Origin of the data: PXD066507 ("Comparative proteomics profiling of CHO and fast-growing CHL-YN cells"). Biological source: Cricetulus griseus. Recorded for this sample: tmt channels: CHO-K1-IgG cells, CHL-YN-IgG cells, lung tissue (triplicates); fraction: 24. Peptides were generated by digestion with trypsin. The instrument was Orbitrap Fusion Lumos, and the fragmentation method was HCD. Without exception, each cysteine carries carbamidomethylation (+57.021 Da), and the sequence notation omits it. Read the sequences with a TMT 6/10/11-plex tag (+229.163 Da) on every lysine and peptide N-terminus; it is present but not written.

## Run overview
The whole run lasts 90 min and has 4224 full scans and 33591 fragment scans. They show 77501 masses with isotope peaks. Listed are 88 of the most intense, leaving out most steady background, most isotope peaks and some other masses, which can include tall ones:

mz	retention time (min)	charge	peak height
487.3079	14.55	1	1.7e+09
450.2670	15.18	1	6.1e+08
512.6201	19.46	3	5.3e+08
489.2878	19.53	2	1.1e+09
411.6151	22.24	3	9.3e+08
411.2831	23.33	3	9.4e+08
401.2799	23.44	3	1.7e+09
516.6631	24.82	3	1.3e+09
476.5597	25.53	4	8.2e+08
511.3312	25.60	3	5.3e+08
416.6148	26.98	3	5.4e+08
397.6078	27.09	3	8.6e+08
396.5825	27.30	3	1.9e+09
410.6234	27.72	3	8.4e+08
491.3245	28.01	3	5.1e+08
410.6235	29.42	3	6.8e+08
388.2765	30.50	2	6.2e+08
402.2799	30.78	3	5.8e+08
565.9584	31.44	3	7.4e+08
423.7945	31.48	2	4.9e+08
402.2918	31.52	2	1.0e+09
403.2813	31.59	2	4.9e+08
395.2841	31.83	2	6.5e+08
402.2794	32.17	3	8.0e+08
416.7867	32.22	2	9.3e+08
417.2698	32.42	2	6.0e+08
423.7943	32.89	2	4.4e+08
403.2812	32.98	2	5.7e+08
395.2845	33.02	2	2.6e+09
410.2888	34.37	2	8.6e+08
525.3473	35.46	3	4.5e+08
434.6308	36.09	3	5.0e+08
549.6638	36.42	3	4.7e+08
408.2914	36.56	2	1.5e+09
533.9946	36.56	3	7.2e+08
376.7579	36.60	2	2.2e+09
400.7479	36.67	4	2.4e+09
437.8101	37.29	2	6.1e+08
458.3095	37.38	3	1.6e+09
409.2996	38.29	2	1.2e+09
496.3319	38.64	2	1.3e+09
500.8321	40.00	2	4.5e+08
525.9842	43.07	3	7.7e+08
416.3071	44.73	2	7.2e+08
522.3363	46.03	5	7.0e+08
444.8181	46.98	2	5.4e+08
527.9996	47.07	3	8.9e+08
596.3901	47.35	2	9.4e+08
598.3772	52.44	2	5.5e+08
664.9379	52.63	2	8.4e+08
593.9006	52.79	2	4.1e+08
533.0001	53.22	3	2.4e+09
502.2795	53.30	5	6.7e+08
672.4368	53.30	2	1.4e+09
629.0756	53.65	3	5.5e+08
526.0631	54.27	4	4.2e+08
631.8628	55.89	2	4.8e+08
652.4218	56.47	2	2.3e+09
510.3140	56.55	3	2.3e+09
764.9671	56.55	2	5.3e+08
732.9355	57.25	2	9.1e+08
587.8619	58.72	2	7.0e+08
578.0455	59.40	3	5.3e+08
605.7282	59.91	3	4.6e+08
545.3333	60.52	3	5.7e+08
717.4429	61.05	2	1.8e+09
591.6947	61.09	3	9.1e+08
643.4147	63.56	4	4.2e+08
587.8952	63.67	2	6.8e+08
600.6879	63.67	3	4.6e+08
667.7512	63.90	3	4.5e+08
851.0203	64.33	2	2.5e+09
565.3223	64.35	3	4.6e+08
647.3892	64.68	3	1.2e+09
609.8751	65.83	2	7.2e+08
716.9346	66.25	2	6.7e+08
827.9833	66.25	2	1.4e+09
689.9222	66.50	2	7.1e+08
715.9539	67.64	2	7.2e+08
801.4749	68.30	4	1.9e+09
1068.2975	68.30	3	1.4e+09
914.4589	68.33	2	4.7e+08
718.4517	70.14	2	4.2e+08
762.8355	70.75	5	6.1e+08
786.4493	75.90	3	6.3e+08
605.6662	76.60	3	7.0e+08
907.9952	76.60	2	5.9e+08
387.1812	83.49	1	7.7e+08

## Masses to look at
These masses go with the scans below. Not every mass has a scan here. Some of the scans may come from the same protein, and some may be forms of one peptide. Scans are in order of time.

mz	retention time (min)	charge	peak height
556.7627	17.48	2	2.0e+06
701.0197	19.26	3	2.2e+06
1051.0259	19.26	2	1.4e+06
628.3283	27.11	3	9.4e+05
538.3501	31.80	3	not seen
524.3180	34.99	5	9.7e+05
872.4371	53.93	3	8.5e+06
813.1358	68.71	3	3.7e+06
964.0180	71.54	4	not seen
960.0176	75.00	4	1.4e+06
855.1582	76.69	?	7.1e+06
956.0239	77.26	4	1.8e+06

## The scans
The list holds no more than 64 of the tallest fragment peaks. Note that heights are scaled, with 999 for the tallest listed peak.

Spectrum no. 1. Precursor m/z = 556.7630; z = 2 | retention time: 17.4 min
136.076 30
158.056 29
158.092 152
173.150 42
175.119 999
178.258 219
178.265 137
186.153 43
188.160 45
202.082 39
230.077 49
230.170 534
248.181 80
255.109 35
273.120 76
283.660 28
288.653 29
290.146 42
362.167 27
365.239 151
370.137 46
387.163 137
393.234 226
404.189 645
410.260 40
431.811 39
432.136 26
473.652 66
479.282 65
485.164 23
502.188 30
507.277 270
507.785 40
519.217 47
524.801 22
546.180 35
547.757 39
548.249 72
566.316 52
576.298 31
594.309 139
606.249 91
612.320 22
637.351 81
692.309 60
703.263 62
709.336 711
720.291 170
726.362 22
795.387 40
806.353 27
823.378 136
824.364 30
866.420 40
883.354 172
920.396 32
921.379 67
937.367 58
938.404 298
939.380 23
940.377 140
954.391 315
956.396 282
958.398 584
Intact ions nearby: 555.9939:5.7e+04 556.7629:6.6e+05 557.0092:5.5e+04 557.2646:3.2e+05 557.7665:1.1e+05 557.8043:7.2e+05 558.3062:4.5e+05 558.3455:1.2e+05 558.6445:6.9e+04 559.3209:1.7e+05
Top hit: YNSDNDR
Estimated confidence: almost certain
Source protein: RNA-binding protein 15 (Rbm15, A0A8C2L987)
Fragment matches:
136.076 30 imm(Y)
158.056 29 unknown
158.092 152 y1-NH3
173.150 42 unknown
175.119 999 y1
178.258 219 unknown
178.265 137 unknown
186.153 43 unknown
188.160 45 unknown
202.082 39 NS internal
230.077 49 DN internal
230.170 534 whole tag
248.181 80 unknown
255.109 35 unknown
273.120 76 y2-NH3
283.660 28 unknown
288.653 29 unknown
290.146 42 y2
362.167 27 unknown
365.239 151 a1
370.137 46 unknown
387.163 137 y3-NH3
393.234 226 b1
404.189 645 y3
410.260 40 unknown
431.811 39 unknown
432.136 26 SDND internal
473.652 66 unknown
479.282 65 a2
485.164 23 unknown
502.188 30 y4-NH3
507.277 270 b2
507.785 40 unknown
519.217 47 y4
524.801 22 unknown
546.180 35 unknown
547.757 39 parent-H2O++
548.249 72 parent-NH3++
566.316 52 a3
576.298 31 b3-H2O
594.309 139 b3
606.249 91 y5
612.320 22 unknown
637.351 81 unknown
692.309 60 b4-NH3
703.263 62 y6-NH3
709.336 711 b4
720.291 170 y6
726.362 22 unknown
795.387 40 a5
806.353 27 b5-NH3
823.378 136 b5
824.364 30 unknown
866.420 40 unknown
883.354 172 unknown
920.396 32 b6-H2O
921.379 67 b6-NH3
937.367 58 unknown
938.404 298 b6
939.380 23 unknown
940.377 140 unknown
954.391 315 unknown
956.396 282 unknown
958.398 584 unknown

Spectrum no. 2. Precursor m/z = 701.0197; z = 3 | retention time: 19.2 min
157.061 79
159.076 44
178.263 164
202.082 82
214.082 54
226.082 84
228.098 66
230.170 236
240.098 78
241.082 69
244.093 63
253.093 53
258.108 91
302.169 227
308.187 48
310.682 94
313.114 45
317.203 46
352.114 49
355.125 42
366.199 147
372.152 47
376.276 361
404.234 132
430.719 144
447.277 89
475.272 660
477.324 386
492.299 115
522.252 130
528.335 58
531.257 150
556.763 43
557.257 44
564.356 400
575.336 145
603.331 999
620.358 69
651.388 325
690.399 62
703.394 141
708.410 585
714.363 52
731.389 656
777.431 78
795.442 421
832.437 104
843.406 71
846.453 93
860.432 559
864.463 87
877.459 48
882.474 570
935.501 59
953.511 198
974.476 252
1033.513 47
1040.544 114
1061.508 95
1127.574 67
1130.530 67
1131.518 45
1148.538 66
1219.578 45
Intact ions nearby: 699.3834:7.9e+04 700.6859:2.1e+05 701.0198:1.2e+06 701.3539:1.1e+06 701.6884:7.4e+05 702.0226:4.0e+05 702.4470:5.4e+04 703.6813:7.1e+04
Top hit: SSAQQENSSASSGSSTK
Estimated confidence: almost certain
Source protein: CDKN2A-interacting protein isoform X3 (Cdkn2aip, A0A9J7EYW8)
Fragment matches:
157.061 79 unknown
159.076 44 SA internal
178.263 164 unknown
202.082 82 NS internal
214.082 54 unknown
226.082 84 EN-H2O internal
228.098 66 unknown
230.170 236 whole tag
240.098 78 QE-H2O internal
241.082 69 unknown
244.093 63 EN internal
253.093 53 unknown
258.108 91 QE internal
302.169 227 unknown
308.187 48 unknown
310.682 94 unknown
313.114 45 unknown
317.203 46 b1
352.114 49 unknown
355.125 42 unknown
366.199 147 unknown
372.152 47 QEN internal
376.276 361 y1
404.234 132 b2
430.719 144 unknown
447.277 89 a3
475.272 660 b3
477.324 386 y2
492.299 115 unknown
522.252 130 unknown
528.335 58 unknown
531.257 150 unknown
556.763 43 unknown
557.257 44 unknown
564.356 400 y3
575.336 145 a4
603.331 999 b4
620.358 69 unknown
651.388 325 y4
690.399 62 y5-H2O
703.394 141 a5
708.410 585 y5
714.363 52 b5-NH3
731.389 656 b5
777.431 78 y6-H2O
795.442 421 y6
832.437 104 a6
843.406 71 b6-NH3
846.453 93 unknown
860.432 559 b6
864.463 87 y7-H2O
877.459 48 unknown
882.474 570 y7
935.501 59 y8-H2O
953.511 198 y8
974.476 252 b7
1033.513 47 a8
1040.544 114 y9
1061.508 95 b8
1127.574 67 y10
1130.530 67 b9-H2O
1131.518 45 b9-NH3
1148.538 66 b9
1219.578 45 b10

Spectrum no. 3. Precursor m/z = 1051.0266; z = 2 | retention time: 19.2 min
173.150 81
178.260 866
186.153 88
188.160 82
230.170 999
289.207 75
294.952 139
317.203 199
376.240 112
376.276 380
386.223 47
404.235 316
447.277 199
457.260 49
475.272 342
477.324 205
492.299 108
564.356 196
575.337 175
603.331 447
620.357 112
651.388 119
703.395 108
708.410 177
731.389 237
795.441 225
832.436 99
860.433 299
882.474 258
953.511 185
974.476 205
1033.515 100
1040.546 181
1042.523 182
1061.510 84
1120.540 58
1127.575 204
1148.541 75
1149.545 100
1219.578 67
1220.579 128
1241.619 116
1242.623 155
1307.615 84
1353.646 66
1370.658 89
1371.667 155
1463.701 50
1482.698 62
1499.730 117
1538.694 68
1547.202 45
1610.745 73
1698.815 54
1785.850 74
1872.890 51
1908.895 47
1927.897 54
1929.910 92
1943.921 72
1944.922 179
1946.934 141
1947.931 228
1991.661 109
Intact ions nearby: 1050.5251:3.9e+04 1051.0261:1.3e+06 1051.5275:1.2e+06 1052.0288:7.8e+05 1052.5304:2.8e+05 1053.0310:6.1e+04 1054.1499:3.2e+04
Same neutral mass as scan 2, at another charge and at about the same time. Shared peaks include that scan's y3, y4, y5, y6, y7, y8, y9 and y10.
Top hit: SSAQQENSSASSGSSTK
Estimated confidence: almost certain
Source protein: CDKN2A-interacting protein isoform X3 (Cdkn2aip, A0A9J7EYW8)
Fragment matches:
173.150 81 unknown
178.260 866 unknown
186.153 88 unknown
188.160 82 unknown
230.170 999 whole tag
289.207 75 a1
294.952 139 unknown
317.203 199 b1
376.240 112 a2
376.276 380 y1
386.223 47 b2-H2O
404.235 316 b2
447.277 199 a3
457.260 49 b3-H2O
475.272 342 b3
477.324 205 y2
492.299 108 unknown
564.356 196 y3
575.337 175 a4
603.331 447 b4
620.357 112 unknown
651.388 119 y4
703.395 108 a5
708.410 177 y5
731.389 237 b5
795.441 225 y6
832.436 99 a6
860.433 299 b6
882.474 258 y7
953.511 185 y8
974.476 205 b7
1033.515 100 a8
1040.546 181 y9
1042.523 182 unknown
1061.510 84 b8
1120.540 58 a9
1127.575 204 y10
1148.541 75 b9
1149.545 100 b9 isotope
1219.578 67 b10
1220.579 128 unknown
1241.619 116 y11
1242.623 155 y11 isotope
1307.615 84 unknown
1353.646 66 y12-NH3
1370.658 89 y12
1371.667 155 unknown
1463.701 50 unknown
1482.698 62 unknown
1499.730 117 unknown
1538.694 68 unknown
1547.202 45 unknown
1610.745 73 unknown
1698.815 54 unknown
1785.850 74 unknown
1872.890 51 unknown
1908.895 47 unknown
1927.897 54 unknown
1929.910 92 unknown
1943.921 72 unknown
1944.922 179 unknown
1946.934 141 unknown
1947.931 228 unknown
1991.661 109 unknown

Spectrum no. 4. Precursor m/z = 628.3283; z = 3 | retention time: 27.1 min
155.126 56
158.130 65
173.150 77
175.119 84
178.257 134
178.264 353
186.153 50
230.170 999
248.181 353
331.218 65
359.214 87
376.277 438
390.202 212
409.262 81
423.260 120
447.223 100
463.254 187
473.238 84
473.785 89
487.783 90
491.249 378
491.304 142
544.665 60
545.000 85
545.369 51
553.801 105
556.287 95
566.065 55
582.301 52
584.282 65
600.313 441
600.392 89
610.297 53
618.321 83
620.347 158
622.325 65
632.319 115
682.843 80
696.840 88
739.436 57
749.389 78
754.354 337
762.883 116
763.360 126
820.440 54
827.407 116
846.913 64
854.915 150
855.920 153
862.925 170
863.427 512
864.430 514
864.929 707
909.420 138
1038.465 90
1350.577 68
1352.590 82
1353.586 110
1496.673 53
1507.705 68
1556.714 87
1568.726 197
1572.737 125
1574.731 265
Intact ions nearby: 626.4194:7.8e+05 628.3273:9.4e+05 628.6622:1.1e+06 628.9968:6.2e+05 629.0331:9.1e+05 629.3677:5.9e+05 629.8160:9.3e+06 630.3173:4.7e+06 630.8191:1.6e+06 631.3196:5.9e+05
Top hit: EKEECEEDK
Estimated confidence: almost certain
Source protein: ATPase family AAA domain-containing protein 2 (LOC100756717, A0A9J7GL84)
Fragment matches:
155.126 56 unknown
158.130 65 unknown
173.150 77 unknown
175.119 84 unknown
178.257 134 unknown
178.264 353 unknown
186.153 50 unknown
230.170 999 whole tag
248.181 353 unknown
331.218 65 a1
359.214 87 b1
376.277 438 y1
390.202 212 unknown
409.262 81 unknown
423.260 120 b3++
447.223 100 unknown
463.254 187 unknown
473.238 84 unknown
473.785 89 unknown
487.783 90 b4++
491.249 378 unknown
491.304 142 y2
544.665 60 unknown
545.000 85 unknown
545.369 51 unknown
553.801 105 unknown
556.287 95 unknown
566.065 55 unknown
582.301 52 unknown
584.282 65 unknown
600.313 441 unknown
600.392 89 unknown
610.297 53 unknown
618.321 83 unknown
620.347 158 y3
622.325 65 parent-H2O+++
632.319 115 b6++
682.843 80 unknown
696.840 88 b7++
739.436 57 unknown
749.389 78 y4
754.354 337 b8++
762.883 116 y8++
763.360 126 unknown
820.440 54 unknown
827.407 116 unknown
846.913 64 unknown
854.915 150 unknown
855.920 153 unknown
862.925 170 unknown
863.427 512 unknown
864.430 514 unknown
864.929 707 unknown
909.420 138 y5
1038.465 90 y6
1350.577 68 unknown
1352.590 82 unknown
1353.586 110 unknown
1496.673 53 unknown
1507.705 68 b8
1556.714 87 unknown
1568.726 197 unknown
1572.737 125 unknown
1574.731 265 unknown

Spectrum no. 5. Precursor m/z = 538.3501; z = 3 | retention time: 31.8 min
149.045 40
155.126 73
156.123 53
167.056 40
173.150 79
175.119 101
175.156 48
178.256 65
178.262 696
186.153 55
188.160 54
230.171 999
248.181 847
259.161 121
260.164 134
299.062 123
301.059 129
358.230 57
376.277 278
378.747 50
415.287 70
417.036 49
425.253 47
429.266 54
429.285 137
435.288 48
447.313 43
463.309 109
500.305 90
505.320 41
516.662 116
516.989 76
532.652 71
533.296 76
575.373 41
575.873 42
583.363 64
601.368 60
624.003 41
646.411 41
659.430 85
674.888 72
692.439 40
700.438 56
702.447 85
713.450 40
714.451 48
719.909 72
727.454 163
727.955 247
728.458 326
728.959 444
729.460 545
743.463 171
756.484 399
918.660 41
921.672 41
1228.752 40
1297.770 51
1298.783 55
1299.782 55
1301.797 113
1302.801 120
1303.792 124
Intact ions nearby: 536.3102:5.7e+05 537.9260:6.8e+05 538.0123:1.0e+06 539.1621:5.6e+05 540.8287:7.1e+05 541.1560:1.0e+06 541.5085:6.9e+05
Top hit: QAAKPPVSK
Estimated confidence: highly likely
Source protein: ATPase family AAA domain-containing protein 2 (LOC100756717, A0A9J7GL84)
Fragment matches:
149.045 40 unknown
155.126 73 unknown
156.123 53 unknown
167.056 40 unknown
173.150 79 unknown
175.119 101 unknown
175.156 48 unknown
178.256 65 unknown
178.262 696 unknown
186.153 55 unknown
188.160 54 unknown
230.171 999 whole tag
248.181 847 unknown
259.161 121 unknown
260.164 134 unknown
299.062 123 unknown
301.059 129 unknown
358.230 57 b1
376.277 278 y1
378.747 50 y5++
415.287 70 unknown
417.036 49 unknown
425.253 47 unknown
429.266 54 b2
429.285 137 b4++
435.288 48 unknown
447.313 43 unknown
463.309 109 y2
500.305 90 b3
505.320 41 unknown
516.662 116 unknown
516.989 76 unknown
532.652 71 unknown
533.296 76 unknown
575.373 41 unknown
575.873 42 b7++
583.363 64 unknown
601.368 60 unknown
624.003 41 unknown
646.411 41 unknown
659.430 85 y4
674.888 72 unknown
692.439 40 unknown
700.438 56 unknown
702.447 85 unknown
713.450 40 unknown
714.451 48 unknown
719.909 72 unknown
727.454 163 unknown
727.955 247 unknown
728.458 326 unknown
728.959 444 unknown
729.460 545 unknown
743.463 171 unknown
756.484 399 y5
918.660 41 unknown
921.672 41 unknown
1228.752 40 unknown
1297.770 51 unknown
1298.783 55 unknown
1299.782 55 unknown
1301.797 113 unknown
1302.801 120 unknown
1303.792 124 unknown

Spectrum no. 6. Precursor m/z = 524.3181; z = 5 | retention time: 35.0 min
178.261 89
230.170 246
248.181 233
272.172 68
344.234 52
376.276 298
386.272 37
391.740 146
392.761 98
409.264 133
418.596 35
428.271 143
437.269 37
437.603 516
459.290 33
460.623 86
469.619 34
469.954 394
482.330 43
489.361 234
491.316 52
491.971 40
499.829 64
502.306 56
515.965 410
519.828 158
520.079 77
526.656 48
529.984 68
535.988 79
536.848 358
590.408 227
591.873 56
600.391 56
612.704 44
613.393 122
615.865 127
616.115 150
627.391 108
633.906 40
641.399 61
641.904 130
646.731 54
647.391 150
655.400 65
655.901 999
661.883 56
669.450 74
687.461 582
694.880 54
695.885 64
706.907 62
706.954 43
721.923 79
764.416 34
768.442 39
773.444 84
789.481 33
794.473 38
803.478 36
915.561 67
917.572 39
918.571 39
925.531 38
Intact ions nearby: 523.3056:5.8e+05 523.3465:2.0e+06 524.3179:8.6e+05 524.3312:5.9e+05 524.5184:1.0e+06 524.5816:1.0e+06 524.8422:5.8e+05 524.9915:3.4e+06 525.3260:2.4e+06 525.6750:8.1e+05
Top hit: unidentified

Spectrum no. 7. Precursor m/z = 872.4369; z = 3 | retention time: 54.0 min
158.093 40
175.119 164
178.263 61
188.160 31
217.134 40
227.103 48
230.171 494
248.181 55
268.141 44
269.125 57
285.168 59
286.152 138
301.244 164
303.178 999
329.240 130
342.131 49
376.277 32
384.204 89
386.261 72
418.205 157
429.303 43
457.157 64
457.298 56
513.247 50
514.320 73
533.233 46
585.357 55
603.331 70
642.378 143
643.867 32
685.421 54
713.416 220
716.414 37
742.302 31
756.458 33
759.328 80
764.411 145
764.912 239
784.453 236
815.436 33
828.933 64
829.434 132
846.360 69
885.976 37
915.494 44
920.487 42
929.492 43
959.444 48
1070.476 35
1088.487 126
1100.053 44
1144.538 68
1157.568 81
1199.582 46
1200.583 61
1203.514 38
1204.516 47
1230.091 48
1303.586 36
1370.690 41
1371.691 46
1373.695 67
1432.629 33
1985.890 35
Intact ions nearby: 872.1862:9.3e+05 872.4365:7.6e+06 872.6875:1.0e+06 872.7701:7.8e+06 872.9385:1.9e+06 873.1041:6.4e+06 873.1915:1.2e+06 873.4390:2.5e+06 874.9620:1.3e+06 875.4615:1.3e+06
Top hit: VGAGAGAAPFREVDEISPEDDQR
Estimated confidence: almost certain
Source protein: RNA-binding protein 15 (Rbm15, A0A8C2L987)
Fragment matches:
158.093 40 y1-NH3
175.119 164 y1
178.263 61 unknown
188.160 31 unknown
217.134 40 unknown
227.103 48 PE internal
230.171 494 whole tag
248.181 55 unknown
268.141 44 unknown
269.125 57 unknown
285.168 59 y2-H2O
286.152 138 y2-NH3
301.244 164 a1
303.178 999 y2
329.240 130 b1
342.131 49 PED internal
376.277 32 unknown
384.204 89 unknown
386.261 72 b2
418.205 157 y3
429.303 43 a3
457.157 64 PEDD internal
457.298 56 b3
513.247 50 unknown
514.320 73 b4
533.233 46 y4
585.357 55 b5
603.331 70 unknown
642.378 143 b6
643.867 32 unknown
685.421 54 a7
713.416 220 b7
716.414 37 unknown
742.302 31 y6-NH3
756.458 33 a8
759.328 80 y6
764.411 145 b14++
764.912 239 b14++ isotope
784.453 236 b8
815.436 33 unknown
828.933 64 b15++
829.434 132 unknown
846.360 69 y7
885.976 37 unknown
915.494 44 unknown
920.487 42 unknown
929.492 43 unknown
959.444 48 y8
1070.476 35 y9-H2O
1088.487 126 y9
1100.053 44 unknown
1144.538 68 unknown
1157.568 81 unknown
1199.582 46 unknown
1200.583 61 unknown
1203.514 38 y10
1204.516 47 y10 isotope
1230.091 48 unknown
1303.586 36 unknown
1370.690 41 unknown
1371.691 46 unknown
1373.695 67 unknown
1432.629 33 unknown
1985.890 35 unknown

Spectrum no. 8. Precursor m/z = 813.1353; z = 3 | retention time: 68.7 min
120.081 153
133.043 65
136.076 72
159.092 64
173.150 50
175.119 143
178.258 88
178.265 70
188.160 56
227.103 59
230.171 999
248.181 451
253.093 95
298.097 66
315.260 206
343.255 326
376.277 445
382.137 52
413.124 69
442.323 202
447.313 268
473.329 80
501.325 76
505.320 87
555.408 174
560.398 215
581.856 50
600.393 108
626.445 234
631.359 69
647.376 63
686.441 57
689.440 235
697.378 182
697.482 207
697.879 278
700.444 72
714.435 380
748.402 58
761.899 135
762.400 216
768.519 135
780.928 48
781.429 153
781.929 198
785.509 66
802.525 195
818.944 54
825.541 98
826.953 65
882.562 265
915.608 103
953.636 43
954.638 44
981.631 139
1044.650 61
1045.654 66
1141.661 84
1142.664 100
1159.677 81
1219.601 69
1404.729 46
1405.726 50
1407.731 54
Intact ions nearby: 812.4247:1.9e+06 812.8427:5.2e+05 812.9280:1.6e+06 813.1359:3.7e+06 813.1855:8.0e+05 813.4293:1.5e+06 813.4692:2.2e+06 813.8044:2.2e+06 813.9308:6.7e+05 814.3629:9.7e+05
Top hit: IVLAAAGGVCHDELLELAK
Estimated confidence: almost certain
Source protein: Mitochondrial-processing peptidase subunit beta (Pmpcb, A0A8C2M9B3)
Fragment matches:
120.081 153 unknown
133.043 65 imm(C(cam))
136.076 72 unknown
159.092 64 unknown
173.150 50 unknown
175.119 143 unknown
178.258 88 unknown
178.265 70 unknown
188.160 56 unknown
227.103 59 unknown
230.171 999 whole tag
248.181 451 unknown
253.093 95 HD internal
298.097 66 CH internal
315.260 206 a1
343.255 326 b1
376.277 445 y1
382.137 52 HDE internal
413.124 69 CHD internal
442.323 202 b2
447.313 268 y2
473.329 80 unknown
501.325 76 unknown
505.320 87 unknown
555.408 174 b3
560.398 215 y3
581.856 50 unknown
600.393 108 unknown
626.445 234 b4
631.359 69 unknown
647.376 63 unknown
686.441 57 unknown
689.440 235 y4
697.378 182 b12++
697.482 207 b5
697.879 278 b12++ isotope
700.444 72 unknown
714.435 380 unknown
748.402 58 unknown
761.899 135 b13++
762.400 216 b13++ isotope
768.519 135 b6
780.928 48 unknown
781.429 153 unknown
781.929 198 unknown
785.509 66 unknown
802.525 195 y5
818.944 54 unknown
825.541 98 b7
826.953 65 unknown
882.562 265 b8
915.608 103 y6
953.636 43 a9
954.638 44 a9 isotope
981.631 139 b9
1044.650 61 y7
1045.654 66 y7 isotope
1141.661 84 b10
1142.664 100 b10 isotope
1159.677 81 y8
1219.601 69 unknown
1404.729 46 unknown
1405.726 50 unknown
1407.731 54 unknown

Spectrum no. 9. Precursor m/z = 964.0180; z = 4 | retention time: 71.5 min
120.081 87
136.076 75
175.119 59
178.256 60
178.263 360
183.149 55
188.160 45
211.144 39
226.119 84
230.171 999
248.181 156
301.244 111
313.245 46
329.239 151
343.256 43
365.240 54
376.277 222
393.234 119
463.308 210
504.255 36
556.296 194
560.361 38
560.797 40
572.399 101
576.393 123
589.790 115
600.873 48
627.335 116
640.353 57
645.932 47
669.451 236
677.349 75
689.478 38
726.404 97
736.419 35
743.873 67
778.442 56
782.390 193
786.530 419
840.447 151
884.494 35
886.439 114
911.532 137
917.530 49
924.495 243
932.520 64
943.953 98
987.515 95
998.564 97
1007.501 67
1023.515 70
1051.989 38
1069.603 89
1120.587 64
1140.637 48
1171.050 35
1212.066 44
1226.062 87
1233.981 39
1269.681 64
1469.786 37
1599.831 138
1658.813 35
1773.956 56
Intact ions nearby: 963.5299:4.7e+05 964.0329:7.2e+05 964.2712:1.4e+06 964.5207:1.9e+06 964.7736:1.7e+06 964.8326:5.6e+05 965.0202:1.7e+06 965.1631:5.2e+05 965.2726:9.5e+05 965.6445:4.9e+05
Top hit: GSM(ox)VGPFQEAAFALPISGM(ox)DKPVFTDPPVK
Estimated confidence: about even
Source protein: Peptidyl-prolyl cis-trans isomerase (Pin4, A0A061HZ94), if the peptide is right
Fragment matches:
120.081 87 imm(F)
136.076 75 unknown
175.119 59 unknown
178.256 60 unknown
178.263 360 unknown
183.149 55 unknown
188.160 45 unknown
211.144 39 unknown
226.119 84 unknown
230.171 999 whole tag
248.181 156 unknown
301.244 111 unknown
313.245 46 unknown
329.239 151 unknown
343.256 43 unknown
365.240 54 unknown
376.277 222 y1
393.234 119 unknown
463.308 210 unknown
504.255 36 unknown
556.296 194 unknown
560.361 38 unknown
560.797 40 unknown
572.399 101 y3
576.393 123 unknown
589.790 115 unknown
600.873 48 unknown
627.335 116 unknown
640.353 57 unknown
645.932 47 unknown
669.451 236 y4
677.349 75 b5
689.478 38 unknown
726.404 97 unknown
736.419 35 unknown
743.873 67 unknown
778.442 56 unknown
782.390 193 unknown
786.530 419 unknown
840.447 151 unknown
884.494 35 unknown
886.439 114 unknown
911.532 137 unknown
917.530 49 unknown
924.495 243 unknown
932.520 64 unknown
943.953 98 unknown
987.515 95 unknown
998.564 97 unknown
1007.501 67 unknown
1023.515 70 unknown
1051.989 38 unknown
1069.603 89 unknown
1120.587 64 unknown
1140.637 48 unknown
1171.050 35 unknown
1212.066 44 unknown
1226.062 87 unknown
1233.981 39 unknown
1269.681 64 unknown
1469.786 37 unknown
1599.831 138 unknown
1658.813 35 unknown
1773.956 56 unknown

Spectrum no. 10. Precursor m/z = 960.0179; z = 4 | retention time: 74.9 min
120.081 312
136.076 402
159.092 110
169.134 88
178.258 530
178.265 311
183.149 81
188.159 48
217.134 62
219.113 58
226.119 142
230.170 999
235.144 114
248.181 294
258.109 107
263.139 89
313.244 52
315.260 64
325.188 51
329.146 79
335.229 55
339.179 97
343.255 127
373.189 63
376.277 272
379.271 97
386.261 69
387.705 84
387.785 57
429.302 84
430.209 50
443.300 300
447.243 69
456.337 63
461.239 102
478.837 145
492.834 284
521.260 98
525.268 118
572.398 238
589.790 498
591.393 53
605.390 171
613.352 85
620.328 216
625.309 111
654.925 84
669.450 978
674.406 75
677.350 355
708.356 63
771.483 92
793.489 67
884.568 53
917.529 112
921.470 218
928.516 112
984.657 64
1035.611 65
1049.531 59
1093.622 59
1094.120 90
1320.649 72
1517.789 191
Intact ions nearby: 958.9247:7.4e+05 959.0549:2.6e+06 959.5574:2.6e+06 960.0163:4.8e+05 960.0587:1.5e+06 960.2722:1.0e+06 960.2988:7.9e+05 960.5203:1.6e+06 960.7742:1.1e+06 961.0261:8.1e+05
Top hit: GSM(ox)VGPFQEAAFALPISGMDKPVFTDPPVK
Estimated confidence: highly likely
Source protein: Peptidyl-prolyl cis-trans isomerase (Pin4, A0A061HZ94)
Fragment matches:
120.081 312 imm(F)
136.076 402 unknown
159.092 110 unknown
169.134 88 unknown
178.258 530 unknown
178.265 311 unknown
183.149 81 unknown
188.159 48 unknown
217.134 62 unknown
219.113 58 unknown
226.119 142 unknown
230.170 999 whole tag
235.144 114 unknown
248.181 294 unknown
258.109 107 unknown
263.139 89 unknown
313.244 52 unknown
315.260 64 unknown
325.188 51 unknown
329.146 79 QEA internal
335.229 55 y4++
339.179 97 unknown
343.255 127 unknown
373.189 63 PFQ internal
376.277 272 y1
379.271 97 unknown
386.261 69 unknown
387.705 84 unknown
387.785 57 unknown
429.302 84 unknown
430.209 50 GPFQ internal
443.300 300 unknown
447.243 69 unknown
456.337 63 unknown
461.239 102 unknown
478.837 145 unknown
492.834 284 unknown
521.260 98 b3
525.268 118 unknown
572.398 238 y3
589.790 498 unknown
591.393 53 unknown
605.390 171 unknown
613.352 85 b5-CH4SO
620.328 216 b4
625.309 111 unknown
654.925 84 unknown
669.450 978 y4
674.406 75 unknown
677.350 355 b5
708.356 63 unknown
771.483 92 unknown
793.489 67 y10++
884.568 53 unknown
917.529 112 unknown
921.470 218 b7
928.516 112 unknown
984.657 64 unknown
1035.611 65 unknown
1049.531 59 b8
1093.622 59 y16++
1094.120 90 y16++ isotope
1320.649 72 b11
1517.789 191 unknown

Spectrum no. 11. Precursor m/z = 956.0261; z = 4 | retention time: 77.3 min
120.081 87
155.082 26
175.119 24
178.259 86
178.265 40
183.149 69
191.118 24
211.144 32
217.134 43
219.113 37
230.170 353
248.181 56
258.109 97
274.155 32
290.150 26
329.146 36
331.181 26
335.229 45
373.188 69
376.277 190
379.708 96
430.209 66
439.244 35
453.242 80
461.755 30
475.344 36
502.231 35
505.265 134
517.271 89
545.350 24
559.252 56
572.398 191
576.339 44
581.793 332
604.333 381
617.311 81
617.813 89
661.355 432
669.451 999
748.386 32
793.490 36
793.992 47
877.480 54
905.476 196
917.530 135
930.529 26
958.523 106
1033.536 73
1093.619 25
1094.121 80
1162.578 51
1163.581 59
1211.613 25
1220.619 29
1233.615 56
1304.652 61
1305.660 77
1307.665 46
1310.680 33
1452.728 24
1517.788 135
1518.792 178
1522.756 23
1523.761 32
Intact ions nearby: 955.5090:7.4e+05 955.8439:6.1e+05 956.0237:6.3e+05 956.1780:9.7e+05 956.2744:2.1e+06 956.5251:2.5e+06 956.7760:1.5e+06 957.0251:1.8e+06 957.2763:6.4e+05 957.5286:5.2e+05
Compared with scan 10, the neutral mass is about 15.97 Da lighter. Recurring here: that scan's y1, y3, y4, y4++, y10++ and y16++.
Top hit: GSMVGPFQEAAFALPISGMDKPVFTDPPVK
Estimated confidence: almost certain
Source protein: Peptidyl-prolyl cis-trans isomerase (Pin4, A0A061HZ94)
Fragment matches:
120.081 87 imm(F)
155.082 26 GP internal
175.119 24 unknown
178.259 86 unknown
178.265 40 unknown
183.149 69 LP-CO internal
191.118 24 AF-CO internal
211.144 32 LP internal
217.134 43 unknown
219.113 37 AF internal
230.170 353 whole tag
248.181 56 unknown
258.109 97 QE internal
274.155 32 unknown
290.150 26 AAF internal
329.146 36 QEA internal
331.181 26 unknown
335.229 45 y4++
373.188 69 PFQ internal
376.277 190 y1
379.708 96 unknown
430.209 66 GPFQ internal
439.244 35 unknown
453.242 80 unknown
461.755 30 unknown
475.344 36 y2
502.231 35 PFQE internal
505.265 134 b3
517.271 89 unknown
545.350 24 unknown
559.252 56 unknown
572.398 191 y3
576.339 44 a4
581.793 332 unknown
604.333 381 b4
617.311 81 unknown
617.813 89 unknown
661.355 432 b5
669.451 999 y4
748.386 32 unknown
793.490 36 y10++
793.992 47 y10++ isotope
877.480 54 a7
905.476 196 b7
917.530 135 unknown
930.529 26 unknown
958.523 106 unknown
1033.536 73 b8
1093.619 25 y16++
1094.121 80 unknown
1162.578 51 b9
1163.581 59 b9 isotope
1211.613 25 unknown
1220.619 29 unknown
1233.615 56 b10
1304.652 61 b11
1305.660 77 b11 isotope
1307.665 46 unknown
1310.680 33 unknown
1452.728 24 unknown
1517.788 135 unknown
1518.792 178 unknown
1522.756 23 b13
1523.761 32 b13 isotope

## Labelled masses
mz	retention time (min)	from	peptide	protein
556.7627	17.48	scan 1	YNSDNDR	Rbm15
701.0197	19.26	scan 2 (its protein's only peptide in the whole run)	SSAQQENSSASSGSSTK	Cdkn2aip (rests on one peptide)
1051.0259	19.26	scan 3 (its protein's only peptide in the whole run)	SSAQQENSSASSGSSTK	Cdkn2aip (rests on one peptide)
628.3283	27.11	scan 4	EKEECEEDK	ATPase family AAA domain-containing protein 2 (A0A9J7GL84)
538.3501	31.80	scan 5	QAAKPPVSK	ATPase family AAA domain-containing protein 2 (A0A9J7GL84)
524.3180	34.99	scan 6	unlabelled	-
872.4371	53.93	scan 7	VGAGAGAAPFREVDEISPEDDQR	Rbm15
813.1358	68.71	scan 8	IVLAAAGGVCHDELLELAK	Pmpcb
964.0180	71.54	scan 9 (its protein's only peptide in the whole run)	GSM(ox)VGPFQEAAFALPISGM(ox)DKPVFTDPPVK (uncertain)	Pin4, if the peptide is right (rests on one peptide)
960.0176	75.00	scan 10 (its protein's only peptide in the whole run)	GSM(ox)VGPFQEAAFALPISGMDKPVFTDPPVK	Pin4 (rests on one peptide)
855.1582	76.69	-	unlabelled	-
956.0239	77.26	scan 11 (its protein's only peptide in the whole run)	GSMVGPFQEAAFALPISGMDKPVFTDPPVK	Pin4 (rests on one peptide)

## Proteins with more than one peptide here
- Scans 1 and 7: 2 peptides of RNA-binding protein 15 (Rbm15, A0A8C2L987). These scans cover residues 348-370 and 683-689 of its 960 residues.
- Scans 4 and 5: 2 peptides of ATPase family AAA domain-containing protein 2 (LOC100756717, A0A9J7GL84). These scans cover residues 118-126 and 927-935 of its 1379 residues.